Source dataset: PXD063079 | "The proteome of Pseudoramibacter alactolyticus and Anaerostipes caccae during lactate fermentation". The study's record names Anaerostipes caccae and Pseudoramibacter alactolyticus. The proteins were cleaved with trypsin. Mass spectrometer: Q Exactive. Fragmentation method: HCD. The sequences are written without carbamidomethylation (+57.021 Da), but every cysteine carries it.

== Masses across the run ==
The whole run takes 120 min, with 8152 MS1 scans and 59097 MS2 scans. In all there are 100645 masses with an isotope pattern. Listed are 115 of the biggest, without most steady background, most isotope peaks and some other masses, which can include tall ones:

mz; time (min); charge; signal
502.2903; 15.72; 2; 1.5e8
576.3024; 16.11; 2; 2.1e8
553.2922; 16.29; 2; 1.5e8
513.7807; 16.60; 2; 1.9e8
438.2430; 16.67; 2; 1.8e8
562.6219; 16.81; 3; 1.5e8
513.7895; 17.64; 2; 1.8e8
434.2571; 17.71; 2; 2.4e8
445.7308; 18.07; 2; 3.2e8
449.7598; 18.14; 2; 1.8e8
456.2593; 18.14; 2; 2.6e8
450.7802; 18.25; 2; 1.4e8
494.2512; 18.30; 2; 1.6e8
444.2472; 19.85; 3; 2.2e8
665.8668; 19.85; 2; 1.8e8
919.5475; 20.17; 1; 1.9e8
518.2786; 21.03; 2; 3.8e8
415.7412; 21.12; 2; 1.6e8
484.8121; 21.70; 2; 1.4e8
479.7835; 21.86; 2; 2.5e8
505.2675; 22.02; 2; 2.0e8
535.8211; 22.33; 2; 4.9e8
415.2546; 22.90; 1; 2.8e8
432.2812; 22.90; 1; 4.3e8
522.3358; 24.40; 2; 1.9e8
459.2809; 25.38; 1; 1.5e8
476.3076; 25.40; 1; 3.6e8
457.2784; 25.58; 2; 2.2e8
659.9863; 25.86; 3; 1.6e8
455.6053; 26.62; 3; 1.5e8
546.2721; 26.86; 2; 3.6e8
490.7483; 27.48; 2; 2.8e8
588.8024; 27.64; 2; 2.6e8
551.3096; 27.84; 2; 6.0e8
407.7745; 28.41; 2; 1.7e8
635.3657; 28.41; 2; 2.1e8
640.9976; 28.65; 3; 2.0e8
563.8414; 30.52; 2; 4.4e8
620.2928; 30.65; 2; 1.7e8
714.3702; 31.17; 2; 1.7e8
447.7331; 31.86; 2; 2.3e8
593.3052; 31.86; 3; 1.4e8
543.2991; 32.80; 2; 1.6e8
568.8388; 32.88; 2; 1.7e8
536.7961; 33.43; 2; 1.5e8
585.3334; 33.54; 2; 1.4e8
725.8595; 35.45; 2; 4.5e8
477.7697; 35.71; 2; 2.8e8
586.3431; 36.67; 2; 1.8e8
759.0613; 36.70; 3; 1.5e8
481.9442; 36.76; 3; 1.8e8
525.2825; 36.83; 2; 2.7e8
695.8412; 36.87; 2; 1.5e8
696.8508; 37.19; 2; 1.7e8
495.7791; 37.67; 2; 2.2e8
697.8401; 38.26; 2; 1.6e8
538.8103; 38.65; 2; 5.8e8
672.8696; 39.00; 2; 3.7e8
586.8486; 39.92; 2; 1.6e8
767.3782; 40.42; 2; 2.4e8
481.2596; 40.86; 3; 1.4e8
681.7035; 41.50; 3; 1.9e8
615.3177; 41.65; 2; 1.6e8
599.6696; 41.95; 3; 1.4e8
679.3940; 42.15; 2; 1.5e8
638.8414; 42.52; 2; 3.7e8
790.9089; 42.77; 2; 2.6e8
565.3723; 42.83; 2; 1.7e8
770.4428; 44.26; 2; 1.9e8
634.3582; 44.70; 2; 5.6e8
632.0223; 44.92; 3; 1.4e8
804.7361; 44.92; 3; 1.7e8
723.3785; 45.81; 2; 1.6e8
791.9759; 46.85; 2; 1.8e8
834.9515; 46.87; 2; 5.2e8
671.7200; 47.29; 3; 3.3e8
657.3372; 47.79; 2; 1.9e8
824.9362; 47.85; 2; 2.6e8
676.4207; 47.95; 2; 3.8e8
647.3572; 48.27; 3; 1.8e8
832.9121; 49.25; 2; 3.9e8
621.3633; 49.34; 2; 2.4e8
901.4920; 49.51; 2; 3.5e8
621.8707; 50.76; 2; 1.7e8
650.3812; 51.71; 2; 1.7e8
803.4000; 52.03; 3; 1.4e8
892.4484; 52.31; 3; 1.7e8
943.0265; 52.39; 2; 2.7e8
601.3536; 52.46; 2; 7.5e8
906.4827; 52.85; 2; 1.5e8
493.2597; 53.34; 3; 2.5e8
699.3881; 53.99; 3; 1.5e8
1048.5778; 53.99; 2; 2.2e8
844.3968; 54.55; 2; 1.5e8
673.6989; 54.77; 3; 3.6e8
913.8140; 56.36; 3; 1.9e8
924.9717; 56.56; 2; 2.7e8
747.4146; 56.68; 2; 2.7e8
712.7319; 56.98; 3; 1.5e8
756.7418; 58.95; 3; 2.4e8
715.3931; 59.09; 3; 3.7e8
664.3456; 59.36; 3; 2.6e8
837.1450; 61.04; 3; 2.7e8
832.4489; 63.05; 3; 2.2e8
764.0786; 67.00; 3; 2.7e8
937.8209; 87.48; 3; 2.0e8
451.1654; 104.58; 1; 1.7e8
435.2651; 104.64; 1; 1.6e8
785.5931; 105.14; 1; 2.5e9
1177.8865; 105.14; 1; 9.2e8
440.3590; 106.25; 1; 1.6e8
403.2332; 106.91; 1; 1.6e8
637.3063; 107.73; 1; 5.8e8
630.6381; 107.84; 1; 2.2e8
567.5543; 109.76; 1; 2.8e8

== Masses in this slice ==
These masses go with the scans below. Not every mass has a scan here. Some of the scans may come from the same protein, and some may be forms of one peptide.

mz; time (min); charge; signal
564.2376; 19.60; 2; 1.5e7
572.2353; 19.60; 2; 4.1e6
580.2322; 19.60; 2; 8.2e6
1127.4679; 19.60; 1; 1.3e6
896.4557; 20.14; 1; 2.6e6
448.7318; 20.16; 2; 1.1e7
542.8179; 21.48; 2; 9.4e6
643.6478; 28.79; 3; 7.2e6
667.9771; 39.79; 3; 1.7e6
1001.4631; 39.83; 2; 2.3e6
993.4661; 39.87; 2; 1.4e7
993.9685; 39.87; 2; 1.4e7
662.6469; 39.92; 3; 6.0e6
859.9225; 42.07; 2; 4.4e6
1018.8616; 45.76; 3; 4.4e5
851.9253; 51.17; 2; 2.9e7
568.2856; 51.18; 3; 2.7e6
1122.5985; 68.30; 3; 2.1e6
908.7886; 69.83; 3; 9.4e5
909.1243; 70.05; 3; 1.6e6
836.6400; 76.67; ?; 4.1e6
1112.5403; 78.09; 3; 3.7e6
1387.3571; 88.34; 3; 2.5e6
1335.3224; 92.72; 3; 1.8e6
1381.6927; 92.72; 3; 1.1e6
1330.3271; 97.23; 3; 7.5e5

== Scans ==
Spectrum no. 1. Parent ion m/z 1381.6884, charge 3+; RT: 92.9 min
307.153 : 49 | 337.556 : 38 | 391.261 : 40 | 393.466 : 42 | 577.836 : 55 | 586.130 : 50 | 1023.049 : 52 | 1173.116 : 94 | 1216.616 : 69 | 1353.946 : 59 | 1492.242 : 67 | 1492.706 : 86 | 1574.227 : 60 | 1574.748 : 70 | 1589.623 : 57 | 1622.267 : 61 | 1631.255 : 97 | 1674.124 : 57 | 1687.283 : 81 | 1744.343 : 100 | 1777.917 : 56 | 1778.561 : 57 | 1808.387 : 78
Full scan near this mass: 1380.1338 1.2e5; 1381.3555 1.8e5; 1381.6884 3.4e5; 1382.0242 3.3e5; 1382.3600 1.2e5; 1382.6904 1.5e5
Marked peaks:
1744.34	y(30)²⁺
1631.26	y(28)²⁺
1173.12	y(21)²⁺
1216.62	y(22)²⁺
1492.24	y(26)²⁺
1622.27	y(28)-H2O²⁺
577.84	y(11)²⁺
Top hit: SIGGVIEILDYMEQYSPNAWMLNYSNPAAIVAEATRR (60%)
From: Maltose-6'-phosphate glucosidase MalH (malH, B0MHY0, Anaerostipes caccae), if the peptide is right

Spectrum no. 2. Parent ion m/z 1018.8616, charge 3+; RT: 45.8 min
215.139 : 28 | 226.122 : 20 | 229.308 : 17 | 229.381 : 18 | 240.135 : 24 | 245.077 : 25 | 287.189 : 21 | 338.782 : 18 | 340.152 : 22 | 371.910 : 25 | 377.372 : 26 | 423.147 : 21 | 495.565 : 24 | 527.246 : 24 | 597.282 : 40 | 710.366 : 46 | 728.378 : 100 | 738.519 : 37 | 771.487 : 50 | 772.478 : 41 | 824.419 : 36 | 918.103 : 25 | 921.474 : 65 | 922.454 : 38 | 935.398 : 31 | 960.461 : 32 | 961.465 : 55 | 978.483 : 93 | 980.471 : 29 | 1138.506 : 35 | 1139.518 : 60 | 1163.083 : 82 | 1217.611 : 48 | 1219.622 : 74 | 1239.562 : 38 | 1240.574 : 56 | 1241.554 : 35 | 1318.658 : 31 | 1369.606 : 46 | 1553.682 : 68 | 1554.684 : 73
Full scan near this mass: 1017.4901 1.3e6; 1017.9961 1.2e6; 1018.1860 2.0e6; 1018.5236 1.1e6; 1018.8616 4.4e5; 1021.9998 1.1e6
Marked peaks:
728.38	b(6)
978.48	y(10)
1163.08	b(22)-NH3²⁺
1219.62	b(23)-NH3²⁺
1554.68	y(15) iso1
1553.68	y(15)
1139.52	y(11) iso1
1240.57	y(12) iso1
961.47	y(10)-NH3
710.37	y(6)
597.28	y(5)
1239.56	y(12)
1138.51	y(11)
215.14	a(2)
245.08	internal DE
340.15	b(3)-H2O
Top hit: ELDEKIPLKYGVLGQETCGPGGIAYGMR selected as M+3 (60%); alternatively ELDEKIPLKYGVLGQ[Deamidated]ETCGPGGIAYGMR selected as M+2 (30%)
From: Maltose-6'-phosphate glucosidase MalH (malH, B0MHY0, Anaerostipes caccae)

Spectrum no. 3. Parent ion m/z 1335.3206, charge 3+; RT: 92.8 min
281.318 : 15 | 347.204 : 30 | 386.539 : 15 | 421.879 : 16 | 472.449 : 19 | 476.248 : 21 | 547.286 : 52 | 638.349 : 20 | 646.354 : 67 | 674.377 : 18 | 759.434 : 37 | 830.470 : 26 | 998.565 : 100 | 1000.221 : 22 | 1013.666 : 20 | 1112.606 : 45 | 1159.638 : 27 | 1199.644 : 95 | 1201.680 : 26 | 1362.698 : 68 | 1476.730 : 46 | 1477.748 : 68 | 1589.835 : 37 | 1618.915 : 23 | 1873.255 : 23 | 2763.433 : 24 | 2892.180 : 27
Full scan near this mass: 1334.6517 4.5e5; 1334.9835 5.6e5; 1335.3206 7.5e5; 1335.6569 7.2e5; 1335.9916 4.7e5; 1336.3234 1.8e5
Marked peaks:
998.57	y(10)
1199.64	y(12)
1362.70	y(13)
646.35	y(6)
547.29	y(5)
1476.73	y(14)
1112.61	y(11)
1589.84	y(15)
759.43	y(7)
347.20	y(3)
830.47	y(8)
476.25	y(4)
638.35	b(7)-H2O
Top hit: SIGGVIEILDYM[Oxidation]EQYSPNAWMLNYSNPAAIVAEATR selected as M+1 (50%); alternatively SIGGVIEILDYMEQYSPNAWM[Oxidation]LNYSNPAAIVAEATR selected as M+1 (25%); alternatively SIGGVIEILDYMEQYSPNAW[Oxidation]MLNYSNPAAIVAEATR selected as M+1 (10%)
From: Maltose-6'-phosphate glucosidase MalH (malH, B0MHY0, Anaerostipes caccae)

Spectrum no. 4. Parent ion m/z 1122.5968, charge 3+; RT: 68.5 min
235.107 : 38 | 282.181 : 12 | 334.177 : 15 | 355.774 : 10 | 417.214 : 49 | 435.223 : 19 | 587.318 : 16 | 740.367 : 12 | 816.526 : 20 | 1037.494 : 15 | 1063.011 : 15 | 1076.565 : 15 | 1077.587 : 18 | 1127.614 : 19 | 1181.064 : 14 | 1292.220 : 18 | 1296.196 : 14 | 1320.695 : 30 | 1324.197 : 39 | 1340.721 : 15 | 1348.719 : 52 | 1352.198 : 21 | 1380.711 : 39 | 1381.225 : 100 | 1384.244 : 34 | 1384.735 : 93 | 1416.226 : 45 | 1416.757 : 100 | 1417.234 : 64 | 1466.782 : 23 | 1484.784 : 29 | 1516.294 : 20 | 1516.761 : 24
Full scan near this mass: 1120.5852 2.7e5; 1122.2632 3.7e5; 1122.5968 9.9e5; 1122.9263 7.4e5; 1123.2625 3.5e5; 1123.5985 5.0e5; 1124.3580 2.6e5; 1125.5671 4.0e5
Marked peaks:
417.21	b(4)-H2O
1416.23	y(26)²⁺
1380.71	y(25)²⁺
235.11	b(2)
1352.20	y(24)²⁺
1516.29	y(28)²⁺
816.53	y(6)
1127.61	y(19)²⁺
435.22	b(4)
587.32	b(6)-H2O
334.18	b(3)
Top hit: YAVTVAGGGSTFTP[Oxidation]GIALMLLEHMDRFPIRK selected as M+1 (40%); alternatively YAVTVAGGGSTFTPGIALM[Oxidation]LLEHMDRFPIRK selected as M+1 (25%); alternatively YAVTVAGGGSTFTPGIALMLLEHM[Oxidation]DRFPIRK selected as M+1 (15%)
From: Maltose-6'-phosphate glucosidase MalH (malH, B0MHY0, Anaerostipes caccae)

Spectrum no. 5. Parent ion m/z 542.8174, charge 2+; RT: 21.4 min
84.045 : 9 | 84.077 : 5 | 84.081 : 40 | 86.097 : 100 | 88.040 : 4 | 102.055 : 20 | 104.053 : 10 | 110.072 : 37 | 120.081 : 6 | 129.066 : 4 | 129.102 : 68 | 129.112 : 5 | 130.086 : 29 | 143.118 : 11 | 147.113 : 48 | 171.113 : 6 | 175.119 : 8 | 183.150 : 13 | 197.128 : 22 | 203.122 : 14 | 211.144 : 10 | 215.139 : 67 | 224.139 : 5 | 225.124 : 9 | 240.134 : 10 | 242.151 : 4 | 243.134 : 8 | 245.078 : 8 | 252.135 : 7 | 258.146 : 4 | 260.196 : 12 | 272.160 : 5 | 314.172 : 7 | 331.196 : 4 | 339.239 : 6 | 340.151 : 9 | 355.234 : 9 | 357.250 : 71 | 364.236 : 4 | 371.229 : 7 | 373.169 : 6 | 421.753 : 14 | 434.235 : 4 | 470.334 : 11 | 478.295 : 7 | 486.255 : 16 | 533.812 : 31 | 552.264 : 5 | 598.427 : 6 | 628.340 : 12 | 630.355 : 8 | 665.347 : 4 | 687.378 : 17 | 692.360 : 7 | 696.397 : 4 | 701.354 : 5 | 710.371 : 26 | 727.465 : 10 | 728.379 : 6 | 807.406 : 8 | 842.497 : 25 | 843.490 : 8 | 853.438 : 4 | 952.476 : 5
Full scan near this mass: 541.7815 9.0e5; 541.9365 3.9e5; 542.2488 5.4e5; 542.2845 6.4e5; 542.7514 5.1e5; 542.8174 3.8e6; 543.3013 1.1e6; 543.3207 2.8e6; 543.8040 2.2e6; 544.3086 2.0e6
Marked peaks:
86.10	Imm-L/I
357.25	y(3)
129.10	y(1)-H2O
215.14	a(2)
147.11	y(1)
84.08	Imm-K-NH3
533.81	precursor-H2O²⁺
130.09	y(1)-NH3
710.37	b(6)-H2O
842.50	y(7)
102.06	a(1)
486.26	internal LDEK
421.75	y(7)²⁺
183.15	internal IP-CO
260.20	y(2)
470.33	y(4)
727.47	y(6)
211.14	internal IP
240.13	internal EK-H2O
355.23	y(6)-H2O²⁺
225.12	b(2)-H2O
340.15	b(3)-H2O
84.05	Imm-E-H2O
243.13	b(2)
245.08	internal DE
371.23	internal EKI
478.30	y(8)²⁺
728.38	b(6)
598.43	y(5)
339.24	y(3)-H2O
373.17	internal DEK
258.15	internal EK
88.04	Imm-D
364.24	y(6)²⁺
Top hit: ELDEKIPLK (99%)
From: Maltose-6'-phosphate glucosidase MalH (malH, B0MHY0, Anaerostipes caccae)

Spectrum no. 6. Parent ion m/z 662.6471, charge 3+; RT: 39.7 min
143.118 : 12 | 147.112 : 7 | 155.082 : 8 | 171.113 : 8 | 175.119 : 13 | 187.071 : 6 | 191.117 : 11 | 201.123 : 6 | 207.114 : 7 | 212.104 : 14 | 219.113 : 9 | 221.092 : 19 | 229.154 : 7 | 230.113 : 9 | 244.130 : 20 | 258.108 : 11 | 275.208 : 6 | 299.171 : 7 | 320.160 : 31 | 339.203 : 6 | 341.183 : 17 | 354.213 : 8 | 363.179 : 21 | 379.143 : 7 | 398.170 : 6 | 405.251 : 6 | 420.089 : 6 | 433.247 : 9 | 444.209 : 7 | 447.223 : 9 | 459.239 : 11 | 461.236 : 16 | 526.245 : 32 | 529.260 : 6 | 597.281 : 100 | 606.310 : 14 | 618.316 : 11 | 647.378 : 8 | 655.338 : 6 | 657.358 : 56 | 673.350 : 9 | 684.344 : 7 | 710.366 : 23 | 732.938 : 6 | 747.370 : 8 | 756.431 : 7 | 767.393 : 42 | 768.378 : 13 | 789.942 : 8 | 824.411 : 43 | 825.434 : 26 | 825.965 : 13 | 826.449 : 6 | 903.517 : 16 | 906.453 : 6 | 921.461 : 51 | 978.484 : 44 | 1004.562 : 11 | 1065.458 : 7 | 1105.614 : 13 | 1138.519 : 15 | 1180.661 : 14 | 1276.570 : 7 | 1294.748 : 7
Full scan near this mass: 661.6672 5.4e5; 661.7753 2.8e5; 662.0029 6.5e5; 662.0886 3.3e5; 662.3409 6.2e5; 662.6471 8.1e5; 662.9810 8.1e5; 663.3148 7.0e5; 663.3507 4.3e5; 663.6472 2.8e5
Marked peaks:
597.28	y(5)
921.46	y(9)
978.48	y(10)
824.41	y(8)
767.39	y(7)
526.25	y(4)
320.16	b(3)
710.37	y(6)
363.18	y(3)
221.09	b(2)
461.24	y(9)²⁺
1138.52	y(11)
212.10	internal GPG
175.12	y(1)
143.12	internal LG-CO
258.11	internal QE
618.32	b(6)
433.25	b(4)
230.11	internal QE-CO
747.37	b(7)
171.11	internal LG
155.08	internal GP
1065.46	b(10)
1276.57	b(13)
299.17	internal LGQ
405.25	a(4)
Top hit: YGVLGQETCGPGGIAYGMR (99%)
From: Maltose-6'-phosphate glucosidase MalH (malH, B0MHY0, Anaerostipes caccae)

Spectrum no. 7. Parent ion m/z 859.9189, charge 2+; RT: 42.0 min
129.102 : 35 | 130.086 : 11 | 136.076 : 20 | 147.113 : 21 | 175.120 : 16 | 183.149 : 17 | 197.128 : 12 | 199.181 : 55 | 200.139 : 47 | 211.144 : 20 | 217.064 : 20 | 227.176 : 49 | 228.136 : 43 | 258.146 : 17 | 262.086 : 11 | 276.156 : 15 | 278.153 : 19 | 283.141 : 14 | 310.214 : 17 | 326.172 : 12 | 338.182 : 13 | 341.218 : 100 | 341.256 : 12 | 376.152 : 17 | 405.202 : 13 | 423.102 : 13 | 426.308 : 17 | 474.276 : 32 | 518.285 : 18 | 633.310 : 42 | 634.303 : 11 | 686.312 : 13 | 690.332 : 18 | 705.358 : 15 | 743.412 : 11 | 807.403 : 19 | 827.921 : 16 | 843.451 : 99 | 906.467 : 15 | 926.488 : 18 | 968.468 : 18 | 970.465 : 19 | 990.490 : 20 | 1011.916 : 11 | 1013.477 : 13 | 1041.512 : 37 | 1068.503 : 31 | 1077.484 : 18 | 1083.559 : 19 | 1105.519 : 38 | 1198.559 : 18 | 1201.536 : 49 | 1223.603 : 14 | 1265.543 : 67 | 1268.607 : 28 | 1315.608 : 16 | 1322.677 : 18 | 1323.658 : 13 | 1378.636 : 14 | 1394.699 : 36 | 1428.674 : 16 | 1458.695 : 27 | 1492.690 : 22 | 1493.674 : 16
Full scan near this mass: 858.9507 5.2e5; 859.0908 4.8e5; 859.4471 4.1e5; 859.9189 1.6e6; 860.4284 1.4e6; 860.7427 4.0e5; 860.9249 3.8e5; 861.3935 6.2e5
Marked peaks:
341.22	b(3)
843.45	y(7)
1265.54	y(10)
199.18	a(2)
227.18	b(2)
1201.54	b(10)
200.14	internal LN-CO
228.14	internal LN
633.31	y(5)
1105.52	y(9)
1041.51	y(9)-CH4SO
129.10	y(1)-H2O
1068.50	b(9)-H2O
1492.69	y(12)
147.11	y(1)
990.49	y(8)
211.14	internal PI
518.29	y(4)
926.49	y(8)-CH4SO
258.15	y(2)-H2O
183.15	internal PI-CO
827.92	precursor-CH4SO²⁺
1428.67	y(12)-CH4SO
276.16	y(2)
1378.64	y(11)
405.20	y(3)
423.10	internal CDM[Oxidation]
326.17	internal PID
130.09	y(1)-NH3
Top hit: ILNICDM[Oxidation]PIDLEEK (99%)
From: Maltose-6'-phosphate glucosidase MalH (malH, B0MHY0, Anaerostipes caccae)

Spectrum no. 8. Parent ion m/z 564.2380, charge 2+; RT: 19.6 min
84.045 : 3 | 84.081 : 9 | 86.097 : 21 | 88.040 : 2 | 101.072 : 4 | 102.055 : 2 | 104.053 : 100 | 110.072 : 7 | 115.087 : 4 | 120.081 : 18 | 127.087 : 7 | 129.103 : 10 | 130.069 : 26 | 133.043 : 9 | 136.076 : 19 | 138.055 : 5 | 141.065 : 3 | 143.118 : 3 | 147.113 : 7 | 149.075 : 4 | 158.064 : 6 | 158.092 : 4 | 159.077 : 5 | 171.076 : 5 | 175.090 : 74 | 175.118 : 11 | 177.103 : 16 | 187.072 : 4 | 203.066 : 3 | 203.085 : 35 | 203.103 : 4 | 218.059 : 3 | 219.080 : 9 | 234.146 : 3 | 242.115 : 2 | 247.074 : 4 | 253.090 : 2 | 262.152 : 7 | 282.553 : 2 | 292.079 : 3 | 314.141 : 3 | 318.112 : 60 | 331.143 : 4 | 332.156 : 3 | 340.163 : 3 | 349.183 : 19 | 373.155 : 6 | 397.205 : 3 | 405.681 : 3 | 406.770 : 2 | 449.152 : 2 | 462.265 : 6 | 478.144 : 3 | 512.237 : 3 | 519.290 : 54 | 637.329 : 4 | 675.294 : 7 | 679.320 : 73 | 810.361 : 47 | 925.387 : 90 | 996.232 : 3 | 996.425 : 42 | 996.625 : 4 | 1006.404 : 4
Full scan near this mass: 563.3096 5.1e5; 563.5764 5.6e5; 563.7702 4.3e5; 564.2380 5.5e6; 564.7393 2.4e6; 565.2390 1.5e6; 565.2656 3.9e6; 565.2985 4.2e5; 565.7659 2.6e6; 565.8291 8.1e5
Marked peaks:
104.05	Imm-M
925.39	y(8)
175.09	a(2)
679.32	y(6)
318.11	b(3)
519.29	y(5)
810.36	y(7)
996.43	y(9)
203.09	b(2)
86.10	Imm-L/I
349.18	y(3)
175.12	y(1)
219.08	internal DM-CO
133.04	Imm-C(cam)
262.15	y(2)
462.27	y(4)
159.08	internal AD-CO
187.07	internal AD
331.14	internal CGL
158.09	y(1)-NH3
247.07	internal DM
332.16	y(3)-NH3
340.16	y(6)²⁺
292.08	internal MC
405.68	y(7)²⁺
218.06	internal CG
478.14	internal ADMC
88.04	Imm-D
449.15	b(4)
Top hit: MADMCGLSSR (99%)
From: Maltose-6'-phosphate glucosidase MalH (malH, B0MHY0, Anaerostipes caccae)

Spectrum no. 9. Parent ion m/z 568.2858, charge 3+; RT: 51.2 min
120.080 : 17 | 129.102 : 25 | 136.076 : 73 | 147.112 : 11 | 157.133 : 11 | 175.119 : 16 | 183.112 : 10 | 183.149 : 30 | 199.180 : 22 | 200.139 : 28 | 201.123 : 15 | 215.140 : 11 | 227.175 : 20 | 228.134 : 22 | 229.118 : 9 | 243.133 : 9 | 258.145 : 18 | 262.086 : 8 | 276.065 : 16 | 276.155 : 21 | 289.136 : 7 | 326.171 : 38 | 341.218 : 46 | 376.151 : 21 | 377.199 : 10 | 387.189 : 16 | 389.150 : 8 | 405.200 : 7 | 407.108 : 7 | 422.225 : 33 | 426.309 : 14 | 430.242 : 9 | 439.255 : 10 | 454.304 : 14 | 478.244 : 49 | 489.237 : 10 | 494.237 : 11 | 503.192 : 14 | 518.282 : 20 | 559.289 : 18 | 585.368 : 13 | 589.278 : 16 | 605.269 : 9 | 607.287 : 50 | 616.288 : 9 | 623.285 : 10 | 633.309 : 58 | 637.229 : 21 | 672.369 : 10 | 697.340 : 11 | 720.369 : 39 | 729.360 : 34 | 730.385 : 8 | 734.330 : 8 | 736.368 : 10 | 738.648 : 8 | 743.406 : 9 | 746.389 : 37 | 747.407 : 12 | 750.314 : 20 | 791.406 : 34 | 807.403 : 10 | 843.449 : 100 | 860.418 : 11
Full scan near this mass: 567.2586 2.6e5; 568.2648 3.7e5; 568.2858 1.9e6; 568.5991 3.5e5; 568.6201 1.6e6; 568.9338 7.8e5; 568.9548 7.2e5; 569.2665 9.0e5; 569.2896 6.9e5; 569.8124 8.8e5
Relative to scan 7, this peptide measures about 15.99 Da lighter. Recurring here: that scan's b(2), b(3), y(1), y(2), y(3), y(4), y(5) and y(7).
Marked peaks:
843.45	y(7)
633.31	y(5)
341.22	b(3)
326.17	internal PID
746.39	y(6)
729.36	b(6)
422.23	y(7)²⁺
129.10	y(1)-H2O
199.18	a(2)
276.16	y(2)
227.18	b(2)
518.28	y(4)
258.15	y(2)-H2O
387.19	y(3)-H2O
454.30	b(4)
503.19	internal NICD
426.31	a(4)
147.11	y(1)
697.34	internal PIDLEE
439.26	internal PIDL
616.29	y(5)-NH3
389.15	internal ICD
407.11	internal CDM
405.20	y(3)
Top hit: ILNICDMPIDLEEK (99%)
From: Maltose-6'-phosphate glucosidase MalH (malH, B0MHY0, Anaerostipes caccae)
Further peaks fit a co-eluting peptide: M[Oxidation]NPYDLYALETAMR, charge 3, m/z 568.60; its peaks: y(1) 175.12, b(2) 262.09, y(3) 377.20, y(4) 478.24, y(5) 607.29, b(5) 637.23, y(6) 720.37, b(6) 750.31, y(7) 791.41

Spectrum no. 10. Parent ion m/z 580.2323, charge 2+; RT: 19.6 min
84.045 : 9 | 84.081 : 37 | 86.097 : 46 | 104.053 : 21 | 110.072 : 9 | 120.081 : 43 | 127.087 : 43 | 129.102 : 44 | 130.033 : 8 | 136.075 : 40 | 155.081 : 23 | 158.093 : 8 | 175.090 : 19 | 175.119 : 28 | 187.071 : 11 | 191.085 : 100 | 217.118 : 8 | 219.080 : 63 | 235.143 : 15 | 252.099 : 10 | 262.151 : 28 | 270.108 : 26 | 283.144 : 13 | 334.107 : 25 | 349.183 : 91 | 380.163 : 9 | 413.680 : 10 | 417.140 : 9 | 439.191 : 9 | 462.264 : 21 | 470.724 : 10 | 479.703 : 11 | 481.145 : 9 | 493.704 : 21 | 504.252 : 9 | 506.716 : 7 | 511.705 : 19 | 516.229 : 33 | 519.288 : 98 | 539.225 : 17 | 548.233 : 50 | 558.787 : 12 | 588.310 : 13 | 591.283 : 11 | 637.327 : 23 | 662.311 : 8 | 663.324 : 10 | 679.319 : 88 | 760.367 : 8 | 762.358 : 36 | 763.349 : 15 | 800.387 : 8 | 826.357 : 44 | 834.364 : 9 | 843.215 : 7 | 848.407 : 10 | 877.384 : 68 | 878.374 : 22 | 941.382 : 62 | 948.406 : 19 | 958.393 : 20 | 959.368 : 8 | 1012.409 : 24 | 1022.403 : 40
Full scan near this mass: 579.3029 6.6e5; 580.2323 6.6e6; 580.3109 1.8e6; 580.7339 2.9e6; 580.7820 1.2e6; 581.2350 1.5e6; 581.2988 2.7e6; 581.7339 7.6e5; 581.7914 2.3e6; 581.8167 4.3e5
Relative to scan 8, the neutral mass is about 31.99 Da heavier. Shared peaks include scan 8's y(1), y(2), y(3), y(4), y(5) and y(6). Moved by the same mass: that scan's b(4) to 481.15.
Marked peaks:
191.09	a(2)
519.29	y(5)
349.18	y(3)
679.32	y(6)
877.38	y(8)-CH4SO
219.08	b(2)
941.38	y(8)
548.23	precursor-CH4SO²⁺
86.10	Imm-L/I
826.36	y(7)
762.36	y(7)-CH4SO
262.15	y(2)
175.12	y(1)
270.11	b(3)-CH4SO
334.11	b(3)
1012.41	y(9)
155.08	b(2)-CH4SO
104.05	Imm-M
462.26	y(4)
187.07	internal AD
413.68	y(7)²⁺
481.15	b(4)
158.09	y(1)-NH3
506.72	y(9)²⁺
Top hit: M[Oxidation]ADM[Oxidation]CGLSSR (99%)
From: Maltose-6'-phosphate glucosidase MalH (malH, B0MHY0, Anaerostipes caccae)

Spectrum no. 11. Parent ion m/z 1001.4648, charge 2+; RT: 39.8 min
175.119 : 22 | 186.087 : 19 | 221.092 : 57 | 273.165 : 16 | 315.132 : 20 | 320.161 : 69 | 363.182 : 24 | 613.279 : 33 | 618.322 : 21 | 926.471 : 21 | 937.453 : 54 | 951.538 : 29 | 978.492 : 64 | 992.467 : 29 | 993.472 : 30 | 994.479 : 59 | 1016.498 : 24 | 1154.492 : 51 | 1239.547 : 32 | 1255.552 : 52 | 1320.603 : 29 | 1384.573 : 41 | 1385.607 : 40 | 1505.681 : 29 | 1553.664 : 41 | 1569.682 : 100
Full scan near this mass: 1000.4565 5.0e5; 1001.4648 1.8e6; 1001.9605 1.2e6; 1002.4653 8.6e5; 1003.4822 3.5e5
Compared with scan 6, the neutral mass is about 16.00 Da heavier. Shared peaks include that scan's b(2), b(3), b(6) and y(1). Moved by the same mass: that scan's y(5) to 613.28, y(9) to 937.45, y(10) to 994.48, y(11) to 1154.49.
Marked peaks:
1569.68	y(15)
320.16	b(3)
994.48	y(10)
221.09	b(2)
937.45	y(9)
1255.55	y(12)
1154.49	y(11)
1384.57	y(13)
613.28	y(5)
1505.68	y(15)-CH4SO
992.47	precursor-H2O²⁺
1320.60	y(13)-CH4SO
175.12	y(1)
618.32	b(6)
315.13	internal GQE
186.09	internal GQ
Top hit: YGVLGQETCGPGGIAYGM[Oxidation]R (98%)
From: Maltose-6'-phosphate glucosidase MalH (malH, B0MHY0, Anaerostipes caccae)

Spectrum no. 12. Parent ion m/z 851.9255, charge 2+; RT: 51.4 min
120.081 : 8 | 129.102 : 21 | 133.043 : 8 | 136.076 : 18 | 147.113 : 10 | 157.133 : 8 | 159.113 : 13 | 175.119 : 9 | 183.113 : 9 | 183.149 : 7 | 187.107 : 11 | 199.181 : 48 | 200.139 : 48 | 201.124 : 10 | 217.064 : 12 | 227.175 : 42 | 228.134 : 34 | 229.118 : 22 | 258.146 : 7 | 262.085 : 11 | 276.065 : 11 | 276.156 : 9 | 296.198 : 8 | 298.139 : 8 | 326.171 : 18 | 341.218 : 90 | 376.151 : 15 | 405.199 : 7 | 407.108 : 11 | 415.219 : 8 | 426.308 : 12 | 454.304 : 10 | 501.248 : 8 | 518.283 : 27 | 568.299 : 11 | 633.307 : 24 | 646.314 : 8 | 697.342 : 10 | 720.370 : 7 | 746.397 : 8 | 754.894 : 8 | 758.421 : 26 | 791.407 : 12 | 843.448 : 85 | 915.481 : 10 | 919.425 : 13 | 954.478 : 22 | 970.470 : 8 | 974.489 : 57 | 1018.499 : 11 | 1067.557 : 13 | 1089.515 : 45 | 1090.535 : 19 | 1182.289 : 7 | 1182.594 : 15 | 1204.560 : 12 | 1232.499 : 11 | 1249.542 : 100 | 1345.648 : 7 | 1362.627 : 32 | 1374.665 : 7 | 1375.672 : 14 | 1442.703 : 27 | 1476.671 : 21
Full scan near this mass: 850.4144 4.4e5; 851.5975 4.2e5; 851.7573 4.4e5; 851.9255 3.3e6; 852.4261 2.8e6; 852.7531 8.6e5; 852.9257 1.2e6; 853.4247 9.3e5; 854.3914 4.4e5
Same neutral mass as scan 9, at another charge and at about the same time. Shared peaks include scan 9's b(4), y(1), y(2), y(3), y(4), y(5), y(6) and y(7).
Marked peaks:
1249.54	y(10)
341.22	b(3)
843.45	y(7)
974.49	y(8)
199.18	a(2)
200.14	internal LN-CO
1089.52	y(9)
227.18	b(2)
228.13	internal LN
1362.63	y(11)
518.28	y(4)
633.31	y(5)
229.12	internal ID
129.10	y(1)-H2O
1476.67	y(12)
326.17	internal PID
426.31	a(4)
407.11	internal CDM
568.30	internal PIDLE
276.07	internal CD
201.12	internal ID-CO
454.30	b(4)
697.34	internal PIDLEE
147.11	y(1)
276.16	y(2)
746.40	y(6)
501.25	internal LNIC
133.04	Imm-C(cam)
258.15	y(2)-H2O
405.20	y(3)
Top hit: ILNICDMPIDLEEK (99%)
From: Maltose-6'-phosphate glucosidase MalH (malH, B0MHY0, Anaerostipes caccae)
Further peaks fit a co-eluting peptide: M[Oxidation]NPYDLYALETAMR, charge 2, m/z 852.39; its peaks: y(1) 175.12, b(2) 262.09, y(6) 720.37, y(7) 791.41, y(8) 954.48, y(9) 1067.56, y(11) 1345.65, y(12) 1442.70

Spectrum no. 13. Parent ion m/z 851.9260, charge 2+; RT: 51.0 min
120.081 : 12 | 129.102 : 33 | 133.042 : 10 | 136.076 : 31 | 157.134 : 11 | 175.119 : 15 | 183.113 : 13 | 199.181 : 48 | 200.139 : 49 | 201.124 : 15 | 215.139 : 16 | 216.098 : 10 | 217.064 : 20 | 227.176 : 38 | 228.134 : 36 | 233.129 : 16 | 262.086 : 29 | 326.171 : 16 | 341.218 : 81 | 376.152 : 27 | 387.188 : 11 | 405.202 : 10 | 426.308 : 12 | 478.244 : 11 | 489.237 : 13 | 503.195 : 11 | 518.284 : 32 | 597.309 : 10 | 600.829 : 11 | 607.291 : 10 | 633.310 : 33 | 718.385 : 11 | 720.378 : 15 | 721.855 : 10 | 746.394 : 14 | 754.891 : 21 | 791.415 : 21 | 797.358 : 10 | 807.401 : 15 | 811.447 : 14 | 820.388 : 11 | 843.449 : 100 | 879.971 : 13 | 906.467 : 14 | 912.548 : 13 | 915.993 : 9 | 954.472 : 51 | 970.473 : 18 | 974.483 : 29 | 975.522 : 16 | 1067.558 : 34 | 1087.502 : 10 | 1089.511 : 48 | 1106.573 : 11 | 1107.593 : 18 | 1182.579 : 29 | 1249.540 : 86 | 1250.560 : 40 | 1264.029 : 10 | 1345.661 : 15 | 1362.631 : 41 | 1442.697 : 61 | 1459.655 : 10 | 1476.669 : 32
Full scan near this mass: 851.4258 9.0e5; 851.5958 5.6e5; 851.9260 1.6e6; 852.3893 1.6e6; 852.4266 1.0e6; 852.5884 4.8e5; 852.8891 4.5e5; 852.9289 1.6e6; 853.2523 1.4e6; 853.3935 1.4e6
Same precursor as scan 12 and at about the same time. The peaks in common include scan 12's y(5), y(6), y(7), y(8), y(9), y(10), y(11) and y(12).
Marked peaks:
843.45	y(7)
1249.54	y(10)
341.22	b(3)
200.14	internal LN-CO
199.18	a(2)
1089.51	y(9)
1362.63	y(11)
227.18	b(2)
228.13	internal LN
129.10	y(1)-H2O
633.31	y(5)
1476.67	y(12)
518.28	y(4)
974.48	y(8)
326.17	internal PID
746.39	y(6)
387.19	y(3)-H2O
503.20	internal NICD
1459.66	y(12)-NH3
597.31	b(5)-NH3
405.20	y(3)
133.04	Imm-C(cam)
Top hit: ILNICDMPIDLEEK (99%)
From: Maltose-6'-phosphate glucosidase MalH (malH, B0MHY0, Anaerostipes caccae)
Further peaks fit a co-eluting peptide: M[Oxidation]NPYDLYALETAMR, charge 2, m/z 852.39; its peaks: y(1) 175.12, b(2) 262.09, y(4) 478.24, y(5) 607.29, y(8) 954.47, y(9) 1067.56, y(10) 1182.58, y(12) 1442.70

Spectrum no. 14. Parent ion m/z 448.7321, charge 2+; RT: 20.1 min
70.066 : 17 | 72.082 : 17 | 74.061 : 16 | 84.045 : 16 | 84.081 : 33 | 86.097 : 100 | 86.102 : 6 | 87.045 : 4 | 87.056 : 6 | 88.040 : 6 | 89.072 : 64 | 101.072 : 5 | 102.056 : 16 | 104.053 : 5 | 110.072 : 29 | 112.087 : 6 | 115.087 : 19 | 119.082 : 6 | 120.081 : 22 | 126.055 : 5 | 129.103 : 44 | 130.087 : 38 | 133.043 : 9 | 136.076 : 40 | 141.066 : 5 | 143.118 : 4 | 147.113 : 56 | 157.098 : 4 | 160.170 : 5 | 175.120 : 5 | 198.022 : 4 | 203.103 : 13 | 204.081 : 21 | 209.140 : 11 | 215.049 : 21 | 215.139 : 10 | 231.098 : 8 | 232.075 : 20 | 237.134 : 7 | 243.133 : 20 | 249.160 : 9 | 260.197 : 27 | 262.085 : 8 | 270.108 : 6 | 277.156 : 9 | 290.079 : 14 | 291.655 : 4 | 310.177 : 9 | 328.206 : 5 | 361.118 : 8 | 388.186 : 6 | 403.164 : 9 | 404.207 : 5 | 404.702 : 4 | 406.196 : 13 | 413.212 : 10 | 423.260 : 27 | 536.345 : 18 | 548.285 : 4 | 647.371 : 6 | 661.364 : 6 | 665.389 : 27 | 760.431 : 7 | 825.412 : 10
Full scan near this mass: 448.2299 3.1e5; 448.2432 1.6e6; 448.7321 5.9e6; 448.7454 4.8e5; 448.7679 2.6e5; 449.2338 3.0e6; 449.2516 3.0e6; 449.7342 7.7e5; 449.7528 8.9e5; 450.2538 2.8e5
Marked peaks:
86.10	Imm-L/I
147.11	y(1)
129.10	y(1)-H2O
136.08	Imm-Y
130.09	y(1)-NH3
84.08	Imm-K-NH3
260.20	y(2)
423.26	y(3)
665.39	y(5)
204.08	a(2)
232.08	b(2)
243.13	internal EI
536.35	y(4)
102.06	Imm-E
84.05	Imm-E-H2O
290.08	internal CE
406.20	internal EIY
413.21	y(6)²⁺
215.14	internal EI-CO
825.41	y(6)
403.16	internal CEI
133.04	Imm-C(cam)
277.16	internal IY
249.16	internal IY-CO
361.12	b(3)
262.09	internal CE-CO
647.37	y(5)-H2O
388.19	internal EIY-H2O
404.21	y(6)-H2O²⁺
404.70	y(6)-NH3²⁺
Top hit: ACEIYLK (99%)
From: Maltose-6'-phosphate glucosidase MalH (malH, B0MHY0, Anaerostipes caccae)

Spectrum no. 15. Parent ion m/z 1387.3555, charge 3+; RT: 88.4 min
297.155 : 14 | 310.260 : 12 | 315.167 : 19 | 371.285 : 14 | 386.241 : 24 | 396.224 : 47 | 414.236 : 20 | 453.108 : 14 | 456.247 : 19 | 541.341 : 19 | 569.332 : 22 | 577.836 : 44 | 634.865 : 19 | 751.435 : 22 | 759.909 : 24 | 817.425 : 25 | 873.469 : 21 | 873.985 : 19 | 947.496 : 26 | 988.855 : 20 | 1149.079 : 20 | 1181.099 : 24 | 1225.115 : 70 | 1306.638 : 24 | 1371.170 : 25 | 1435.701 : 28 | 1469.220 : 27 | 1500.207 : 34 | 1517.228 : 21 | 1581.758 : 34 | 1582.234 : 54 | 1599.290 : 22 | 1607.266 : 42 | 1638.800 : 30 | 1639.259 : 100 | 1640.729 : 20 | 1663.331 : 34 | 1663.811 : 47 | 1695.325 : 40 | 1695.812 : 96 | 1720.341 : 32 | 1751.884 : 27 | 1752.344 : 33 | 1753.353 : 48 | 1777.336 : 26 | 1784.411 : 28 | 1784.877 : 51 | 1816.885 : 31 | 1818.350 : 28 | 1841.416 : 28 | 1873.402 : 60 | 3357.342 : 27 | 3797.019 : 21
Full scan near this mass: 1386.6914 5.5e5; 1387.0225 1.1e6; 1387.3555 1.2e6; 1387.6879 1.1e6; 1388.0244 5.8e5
Marked peaks:
1639.26	y(28)²⁺
1695.81	y(29)²⁺
1873.40	y(32)²⁺
1784.88	y(31)-CH4SO²⁺
396.22	b(5)-H2O
1663.81	y(29)-CH4SO²⁺
577.84	y(11)²⁺
1607.27	y(28)-CH4SO²⁺
1500.21	y(26)²⁺
1581.76	y(27)²⁺
1752.34	y(30)²⁺
1720.34	y(30)-CH4SO²⁺
1816.89	y(31)²⁺
1841.42	y(32)-CH4SO²⁺
1181.10	y(21)²⁺
386.24	a(5)
759.91	y(14)²⁺
569.33	y(11)-NH3²⁺
751.44	b(8)-H2O
873.47	y(16)²⁺
414.24	b(5)
634.87	y(12)²⁺
315.17	b(4)
297.16	b(4)-H2O
Top hit: SIGGVIEILDYMEQYSPNAWM[Oxidation]LNYSNPAAIVAEATRR selected as M+1 (60%); alternatively SIGGVIEILDYMEQYSPNAW[Oxidation]MLNYSNPAAIVAEATRR selected as M+1 (20%); alternatively SIGGVIEILDYMEQYSP[Oxidation]NAWMLNYSNPAAIVAEATRR selected as M+1 (10%)
From: Maltose-6'-phosphate glucosidase MalH (malH, B0MHY0, Anaerostipes caccae)

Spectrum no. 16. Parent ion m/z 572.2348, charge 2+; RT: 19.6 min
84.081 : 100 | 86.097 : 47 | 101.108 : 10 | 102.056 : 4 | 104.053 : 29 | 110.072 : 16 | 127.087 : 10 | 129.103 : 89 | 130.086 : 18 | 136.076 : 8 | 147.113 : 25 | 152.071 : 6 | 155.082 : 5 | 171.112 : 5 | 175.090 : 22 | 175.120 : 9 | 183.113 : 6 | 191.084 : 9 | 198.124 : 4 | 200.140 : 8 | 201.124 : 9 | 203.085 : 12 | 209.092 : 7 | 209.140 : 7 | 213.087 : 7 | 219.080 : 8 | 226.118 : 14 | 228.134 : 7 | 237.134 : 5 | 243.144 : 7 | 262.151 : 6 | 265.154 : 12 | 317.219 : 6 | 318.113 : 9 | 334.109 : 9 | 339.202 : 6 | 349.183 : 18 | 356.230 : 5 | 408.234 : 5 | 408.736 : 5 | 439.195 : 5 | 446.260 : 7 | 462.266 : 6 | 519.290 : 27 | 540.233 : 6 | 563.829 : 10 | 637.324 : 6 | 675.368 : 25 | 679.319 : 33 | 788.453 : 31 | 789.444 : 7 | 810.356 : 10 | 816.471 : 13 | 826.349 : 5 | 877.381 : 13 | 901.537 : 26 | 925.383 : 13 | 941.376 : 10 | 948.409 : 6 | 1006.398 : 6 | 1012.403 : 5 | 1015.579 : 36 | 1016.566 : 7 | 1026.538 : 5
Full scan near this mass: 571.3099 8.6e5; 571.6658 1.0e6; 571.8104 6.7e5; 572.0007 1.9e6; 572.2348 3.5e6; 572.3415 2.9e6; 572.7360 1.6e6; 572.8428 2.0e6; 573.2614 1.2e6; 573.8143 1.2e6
Relative to scan 10, the neutral mass is about 16.00 Da lighter. Recurring here: scan 10's b(2), b(3), y(1), y(2), y(3), y(4), y(5) and y(6). Shifted by that mass: scan 10's y(7) to 810.36, y(8) to 925.38.
Marked peaks:
86.10	Imm-L/I
679.32	y(6)
104.05	Imm-M
519.29	y(5)
349.18	y(3)
925.38	y(8)
810.36	y(7)
175.12	y(1)
334.11	b(3)
191.08	a(2)
318.11	internal ADM
219.08	b(2)
462.27	y(4)
262.15	y(2)
540.23	precursor-CH4SO²⁺
155.08	b(2)-CH4SO
Top hit: M[Oxidation]ADMCGLSSR (60%); alternatively MADM[Oxidation]CGLSSR (40%)
From: Maltose-6'-phosphate glucosidase MalH (malH, B0MHY0, Anaerostipes caccae)

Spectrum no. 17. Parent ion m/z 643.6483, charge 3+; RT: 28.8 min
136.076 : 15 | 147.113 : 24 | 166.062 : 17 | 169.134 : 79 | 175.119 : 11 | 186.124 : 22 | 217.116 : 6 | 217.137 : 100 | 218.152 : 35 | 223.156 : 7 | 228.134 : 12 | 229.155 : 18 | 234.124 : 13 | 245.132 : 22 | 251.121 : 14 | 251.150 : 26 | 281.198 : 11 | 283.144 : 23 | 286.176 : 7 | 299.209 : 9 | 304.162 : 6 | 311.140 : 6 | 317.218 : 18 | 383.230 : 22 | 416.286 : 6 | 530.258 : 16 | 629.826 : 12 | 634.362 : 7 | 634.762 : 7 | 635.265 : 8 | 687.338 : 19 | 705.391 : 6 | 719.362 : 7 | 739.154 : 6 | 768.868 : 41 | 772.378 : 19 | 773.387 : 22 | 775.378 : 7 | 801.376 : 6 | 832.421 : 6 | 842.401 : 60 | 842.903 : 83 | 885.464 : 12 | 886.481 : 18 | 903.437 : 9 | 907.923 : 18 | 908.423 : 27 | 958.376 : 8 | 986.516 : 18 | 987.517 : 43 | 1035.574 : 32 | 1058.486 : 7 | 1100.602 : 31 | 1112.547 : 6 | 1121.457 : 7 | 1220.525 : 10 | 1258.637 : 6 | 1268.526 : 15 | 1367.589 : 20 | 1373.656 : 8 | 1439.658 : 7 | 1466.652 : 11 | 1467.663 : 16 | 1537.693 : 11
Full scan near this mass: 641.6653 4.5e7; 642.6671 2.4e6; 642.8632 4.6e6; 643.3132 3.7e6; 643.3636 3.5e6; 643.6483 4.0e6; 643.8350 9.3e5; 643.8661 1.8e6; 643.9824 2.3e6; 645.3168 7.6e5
Marked peaks:
217.14	a(2)
842.90	y(14)²⁺ iso1
842.40	y(14)²⁺
768.87	y(13)²⁺
218.15	y(2)
908.42	y(15)²⁺ iso1
147.11	y(1)
245.13	b(2)
687.34	y(12)²⁺
317.22	y(3)
907.92	y(15)²⁺
136.08	Imm-Y
629.83	y(11)²⁺
299.21	y(3)-H2O
1373.66	y(12)
416.29	y(4)
1258.64	y(11)
Top hit: IMFYDNDAERQEVVAK selected as M+1 (99%)
From: Maltose-6'-phosphate glucosidase MalH (malH, B0MHY0, Anaerostipes caccae)

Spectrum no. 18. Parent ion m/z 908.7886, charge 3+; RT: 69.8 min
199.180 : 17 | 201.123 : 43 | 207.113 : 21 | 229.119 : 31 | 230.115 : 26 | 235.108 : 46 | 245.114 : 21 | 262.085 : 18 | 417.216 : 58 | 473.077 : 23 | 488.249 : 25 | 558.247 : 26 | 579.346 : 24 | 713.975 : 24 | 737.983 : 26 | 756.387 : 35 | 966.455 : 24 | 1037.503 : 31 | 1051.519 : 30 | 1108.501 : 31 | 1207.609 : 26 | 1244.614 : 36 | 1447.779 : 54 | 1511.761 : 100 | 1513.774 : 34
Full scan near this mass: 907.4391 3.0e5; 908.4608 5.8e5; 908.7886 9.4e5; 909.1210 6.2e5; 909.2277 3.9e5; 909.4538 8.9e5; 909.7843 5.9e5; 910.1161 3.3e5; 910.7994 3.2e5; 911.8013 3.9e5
Marked peaks:
1511.76	y(13)
417.22	b(4)-H2O
1447.78	y(13)-CH4SO
235.11	b(2)
201.12	internal VT
1244.61	y(10)
756.39	y(13)²⁺
1051.52	y(20)-NH3²⁺
558.25	y(4)
207.11	a(2)
Top hit: YAVTVAGGGSTFTPGIALM[Oxidation]LLEHMDR selected as M+1 (55%)
From: Maltose-6'-phosphate glucosidase MalH (malH, B0MHY0, Anaerostipes caccae), if the peptide is right

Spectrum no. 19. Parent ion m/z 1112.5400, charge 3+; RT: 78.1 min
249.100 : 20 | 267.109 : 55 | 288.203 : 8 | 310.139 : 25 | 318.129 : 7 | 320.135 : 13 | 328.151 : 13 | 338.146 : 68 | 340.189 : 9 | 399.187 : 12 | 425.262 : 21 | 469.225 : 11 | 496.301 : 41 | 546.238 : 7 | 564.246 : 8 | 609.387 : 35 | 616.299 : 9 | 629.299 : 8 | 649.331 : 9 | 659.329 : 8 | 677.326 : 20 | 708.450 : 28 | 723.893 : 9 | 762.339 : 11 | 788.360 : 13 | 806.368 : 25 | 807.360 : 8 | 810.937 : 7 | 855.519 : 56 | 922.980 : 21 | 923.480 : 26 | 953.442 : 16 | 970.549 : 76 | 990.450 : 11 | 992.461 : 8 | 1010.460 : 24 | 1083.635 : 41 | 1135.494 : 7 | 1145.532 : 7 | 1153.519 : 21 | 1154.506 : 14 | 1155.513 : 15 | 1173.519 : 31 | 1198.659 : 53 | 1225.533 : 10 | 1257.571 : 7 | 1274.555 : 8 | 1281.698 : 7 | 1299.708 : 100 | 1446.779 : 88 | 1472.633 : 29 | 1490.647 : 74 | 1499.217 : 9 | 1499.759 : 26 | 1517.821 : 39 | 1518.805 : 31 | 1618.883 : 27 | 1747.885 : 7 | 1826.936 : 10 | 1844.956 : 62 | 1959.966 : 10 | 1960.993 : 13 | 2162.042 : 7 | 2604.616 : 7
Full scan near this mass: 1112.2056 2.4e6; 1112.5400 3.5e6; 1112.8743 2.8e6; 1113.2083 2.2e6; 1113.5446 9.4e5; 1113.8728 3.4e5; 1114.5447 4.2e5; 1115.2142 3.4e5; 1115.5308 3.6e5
Marked peaks:
1299.71	y(11)
1446.78	y(12)
970.55	y(8)
1490.65	b(13)
338.15	b(3)
1844.96	y(16)
855.52	y(7)
267.11	b(2)
1198.66	y(10)
496.30	y(4)
1083.64	y(9)
1517.82	y(13)
609.39	y(5)
1173.52	b(10)
1472.63	b(13)-H2O
708.45	y(6)
1618.88	y(14)
923.48	y(16)²⁺ iso1
806.37	b(7)
310.14	internal PET-H2O
1010.46	b(9)
922.98	y(16)²⁺
425.26	y(3)
677.33	b(6)
249.10	b(2)-H2O
953.44	b(8)
1155.51	b(10)-H2O
320.14	b(3)-H2O
328.15	internal PET
788.36	b(7)-H2O
399.19	internal PETA
1826.94	y(16)-H2O
1959.97	y(17)
1499.22	y(26)²⁺
616.30	internal PEIEF
340.19	internal PEI
723.89	y(12)²⁺
649.33	a(6)
1274.56	b(11)
992.46	b(9)-H2O
564.25	b(5)
288.20	y(2)
1281.70	y(11)-H2O
1747.89	y(15)
546.24	b(5)-H2O
318.13	internal TTD
1145.53	a(10)
Top hit: EHAPEIEFGYTTDPETAFTDIDFVLAHIR selected as M+1 (99%)
From: Maltose-6'-phosphate glucosidase MalH (malH, B0MHY0, Anaerostipes caccae)

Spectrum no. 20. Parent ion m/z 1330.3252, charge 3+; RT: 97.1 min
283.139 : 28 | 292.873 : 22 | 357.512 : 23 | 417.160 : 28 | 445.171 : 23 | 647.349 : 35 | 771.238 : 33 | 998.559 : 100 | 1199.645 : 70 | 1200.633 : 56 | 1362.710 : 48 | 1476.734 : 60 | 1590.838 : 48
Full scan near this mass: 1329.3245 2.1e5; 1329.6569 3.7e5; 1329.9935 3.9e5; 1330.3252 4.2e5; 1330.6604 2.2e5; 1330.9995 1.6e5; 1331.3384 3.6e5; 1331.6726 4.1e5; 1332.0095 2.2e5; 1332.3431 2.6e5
Marked peaks:
998.56	y(10)
1199.65	y(12)
1476.73	y(14)
1362.71	y(13)
283.14	internal PNA
Top hit: SIGGVIEILDYMEQYSPNAWMLNYSNPAAIVAEATR selected as M+2 (55%)
From: Maltose-6'-phosphate glucosidase MalH (malH, B0MHY0, Anaerostipes caccae), if the peptide is right

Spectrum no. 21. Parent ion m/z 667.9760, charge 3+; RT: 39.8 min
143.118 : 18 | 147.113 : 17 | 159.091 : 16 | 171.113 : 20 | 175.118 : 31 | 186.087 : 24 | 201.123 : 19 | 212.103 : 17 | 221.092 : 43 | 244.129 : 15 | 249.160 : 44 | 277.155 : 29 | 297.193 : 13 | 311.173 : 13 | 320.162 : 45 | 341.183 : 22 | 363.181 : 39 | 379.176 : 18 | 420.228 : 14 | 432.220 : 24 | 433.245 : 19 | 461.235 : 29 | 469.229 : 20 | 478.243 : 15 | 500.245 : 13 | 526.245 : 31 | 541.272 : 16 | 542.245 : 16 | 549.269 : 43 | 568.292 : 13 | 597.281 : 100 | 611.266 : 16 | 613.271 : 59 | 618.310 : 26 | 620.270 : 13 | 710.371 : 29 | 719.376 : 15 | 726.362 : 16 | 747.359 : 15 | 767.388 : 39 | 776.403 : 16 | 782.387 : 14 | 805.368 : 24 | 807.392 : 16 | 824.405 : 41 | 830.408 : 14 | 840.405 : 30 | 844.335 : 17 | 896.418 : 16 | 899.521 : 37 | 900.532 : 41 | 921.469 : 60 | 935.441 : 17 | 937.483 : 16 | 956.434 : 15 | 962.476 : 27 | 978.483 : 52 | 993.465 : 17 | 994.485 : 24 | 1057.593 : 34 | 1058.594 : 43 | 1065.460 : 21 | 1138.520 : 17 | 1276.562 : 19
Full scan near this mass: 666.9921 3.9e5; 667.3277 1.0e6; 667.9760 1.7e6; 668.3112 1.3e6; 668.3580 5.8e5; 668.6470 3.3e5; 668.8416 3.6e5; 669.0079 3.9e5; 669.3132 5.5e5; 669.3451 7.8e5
Same neutral mass as scan 11, in a different charge state and at about the same time. A modification may sit on another residue here, which would move the fragments between the two sites. Recurring here: that scan's b(2), b(3), y(1) and y(10).
Marked peaks:
597.28	y(5)
320.16	b(3)
221.09	b(2)
824.41	y(8)
767.39	y(7)
363.18	y(3)
526.25	y(4)
175.12	y(1)
710.37	y(6)
994.49	y(10)
341.18	internal P[Oxidation]GGI
1065.46	b(10)
469.23	y(9)²⁺
433.25	b(4)
807.39	y(8)-NH3
747.36	b(7)
719.38	a(7)
830.41	b(8)-H2O
Top hit: YGVLGQETCGP[Oxidation]GGIAYGMR (75%); alternatively YGVLGQETCGPGGIAYGM[Oxidation]R (25%)
From: Maltose-6'-phosphate glucosidase MalH (malH, B0MHY0, Anaerostipes caccae)

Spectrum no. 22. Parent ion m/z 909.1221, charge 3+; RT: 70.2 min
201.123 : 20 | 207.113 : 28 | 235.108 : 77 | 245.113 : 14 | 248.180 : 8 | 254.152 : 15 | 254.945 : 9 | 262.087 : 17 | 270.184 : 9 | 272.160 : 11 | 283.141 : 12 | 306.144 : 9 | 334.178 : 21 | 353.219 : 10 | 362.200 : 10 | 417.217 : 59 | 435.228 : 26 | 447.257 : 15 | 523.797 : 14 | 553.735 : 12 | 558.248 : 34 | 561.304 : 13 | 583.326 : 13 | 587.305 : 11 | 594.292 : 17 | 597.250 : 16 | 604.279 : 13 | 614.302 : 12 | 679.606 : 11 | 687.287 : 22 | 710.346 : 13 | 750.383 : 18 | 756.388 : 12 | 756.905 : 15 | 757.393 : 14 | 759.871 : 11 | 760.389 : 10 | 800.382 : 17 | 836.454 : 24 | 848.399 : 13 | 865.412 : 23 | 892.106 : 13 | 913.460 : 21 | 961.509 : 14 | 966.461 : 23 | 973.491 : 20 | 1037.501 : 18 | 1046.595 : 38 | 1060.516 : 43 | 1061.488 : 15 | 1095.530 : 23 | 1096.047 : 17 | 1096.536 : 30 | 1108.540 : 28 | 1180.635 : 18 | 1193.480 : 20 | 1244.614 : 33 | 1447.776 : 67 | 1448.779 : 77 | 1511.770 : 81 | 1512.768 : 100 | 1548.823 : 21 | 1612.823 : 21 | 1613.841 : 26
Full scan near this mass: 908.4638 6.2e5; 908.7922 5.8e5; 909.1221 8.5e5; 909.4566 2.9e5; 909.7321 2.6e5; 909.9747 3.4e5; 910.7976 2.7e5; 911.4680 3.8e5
Marked peaks:
1512.77	y(13) iso1
1511.77	y(13)
1448.78	y(13)-CH4SO iso1
235.11	b(2)
1447.78	y(13)-CH4SO
417.22	b(4)-H2O
558.25	y(4)
1244.61	y(10)
207.11	a(2)
435.23	b(4)
1095.53	y(21)²⁺
687.29	y(5)
913.46	y(7)
1548.82	y(14)-CH4SO
334.18	b(3)
1612.82	y(14)
800.38	y(6)
254.15	internal AVT-H2O
756.39	y(13)²⁺
614.30	y(10)-NH3²⁺
272.16	internal AVT
Top hit: YAVTVAGGGSTFTPGIALM[Oxidation]LLEHMDR selected as M+2 (90%)
From: Maltose-6'-phosphate glucosidase MalH (malH, B0MHY0, Anaerostipes caccae)

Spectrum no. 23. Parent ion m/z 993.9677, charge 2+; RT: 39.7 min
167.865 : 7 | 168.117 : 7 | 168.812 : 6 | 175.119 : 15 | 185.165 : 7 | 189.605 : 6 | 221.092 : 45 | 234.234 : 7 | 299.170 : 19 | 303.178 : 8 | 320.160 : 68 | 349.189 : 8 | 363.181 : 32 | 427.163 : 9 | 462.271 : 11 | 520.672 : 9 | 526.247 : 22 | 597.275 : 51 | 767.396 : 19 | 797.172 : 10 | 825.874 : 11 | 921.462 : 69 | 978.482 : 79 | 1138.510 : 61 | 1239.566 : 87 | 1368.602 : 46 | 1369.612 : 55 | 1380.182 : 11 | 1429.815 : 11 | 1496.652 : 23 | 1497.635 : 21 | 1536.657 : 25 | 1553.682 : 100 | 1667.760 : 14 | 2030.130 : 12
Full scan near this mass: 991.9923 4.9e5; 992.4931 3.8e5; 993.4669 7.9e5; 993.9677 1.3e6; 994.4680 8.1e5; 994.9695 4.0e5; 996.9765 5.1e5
Marked peaks:
1553.68	y(15)
1239.57	y(12)
978.48	y(10)
921.46	y(9)
320.16	b(3)
1138.51	y(11)
1369.61	y(13) iso1
597.28	y(5)
1368.60	y(13)
221.09	b(2)
363.18	y(3)
1536.66	y(15)-NH3
1496.65	y(14)
526.25	y(4)
299.17	internal LGQ
175.12	y(1)
Top hit: YGVLGQETCGPGGIAYGMR selected as M+1 (99%)
From: Maltose-6'-phosphate glucosidase MalH (malH, B0MHY0, Anaerostipes caccae)

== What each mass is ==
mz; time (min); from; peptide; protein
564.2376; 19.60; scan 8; MADMCGLSSR; malH
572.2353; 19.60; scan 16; M[Oxidation]ADMCGLSSR (site uncertain); malH
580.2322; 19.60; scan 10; M[Oxidation]ADM[Oxidation]CGLSSR; malH
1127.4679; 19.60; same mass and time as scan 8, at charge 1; MADMCGLSSR; malH
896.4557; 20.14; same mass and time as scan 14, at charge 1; ACEIYLK; malH
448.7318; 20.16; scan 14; ACEIYLK; malH
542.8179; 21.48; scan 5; ELDEKIPLK; malH
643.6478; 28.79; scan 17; IMFYDNDAERQEVVAK selected as M+1; malH
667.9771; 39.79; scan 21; YGVLGQETCGP[Oxidation]GGIAYGMR (site uncertain); malH
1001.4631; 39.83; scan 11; YGVLGQETCGPGGIAYGM[Oxidation]R; malH
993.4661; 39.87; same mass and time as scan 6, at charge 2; YGVLGQETCGPGGIAYGMR; malH
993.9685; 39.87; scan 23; YGVLGQETCGPGGIAYGMR selected as M+1; malH
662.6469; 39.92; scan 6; YGVLGQETCGPGGIAYGMR; malH
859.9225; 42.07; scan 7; ILNICDM[Oxidation]PIDLEEK; malH
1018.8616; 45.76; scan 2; ELDEKIPLKYGVLGQETCGPGGIAYGMR selected as M+3 (uncertain); malH
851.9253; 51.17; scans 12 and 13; ILNICDMPIDLEEK; malH
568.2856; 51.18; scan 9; ILNICDMPIDLEEK; malH
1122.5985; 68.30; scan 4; YAVTVAGGGSTFTP[Oxidation]GIALMLLEHMDRFPIRK selected as M+1 (site uncertain); malH
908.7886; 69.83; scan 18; YAVTVAGGGSTFTPGIALM[Oxidation]LLEHMDR selected as M+1 (uncertain); malH, if the peptide is right
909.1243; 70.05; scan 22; YAVTVAGGGSTFTPGIALM[Oxidation]LLEHMDR selected as M+2; malH
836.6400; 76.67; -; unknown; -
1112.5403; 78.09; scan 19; EHAPEIEFGYTTDPETAFTDIDFVLAHIR selected as M+1; malH
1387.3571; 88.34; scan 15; SIGGVIEILDYMEQYSPNAWM[Oxidation]LNYSNPAAIVAEATRR selected as M+1 (site uncertain); malH
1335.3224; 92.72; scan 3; SIGGVIEILDYM[Oxidation]EQYSPNAWMLNYSNPAAIVAEATR selected as M+1 (site uncertain); malH
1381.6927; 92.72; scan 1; SIGGVIEILDYMEQYSPNAWMLNYSNPAAIVAEATRR (uncertain); malH, if the peptide is right
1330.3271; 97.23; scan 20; SIGGVIEILDYMEQYSPNAWMLNYSNPAAIVAEATR selected as M+2 (uncertain); malH, if the peptide is right

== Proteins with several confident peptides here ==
- Scans 2, 3, 4, 5, 6, 7, 8, 9, 10, 11, 12, 13, 14, 15, 16, 17, 19, 21, 22 and 23: 12 peptides of Maltose-6'-phosphate glucosidase MalH (malH, B0MHY0, Anaerostipes caccae). These scans cover residues 29-111, 119-183 and 190-213 of its 467 residues. Scans 1, 18 and 20 may belong here too.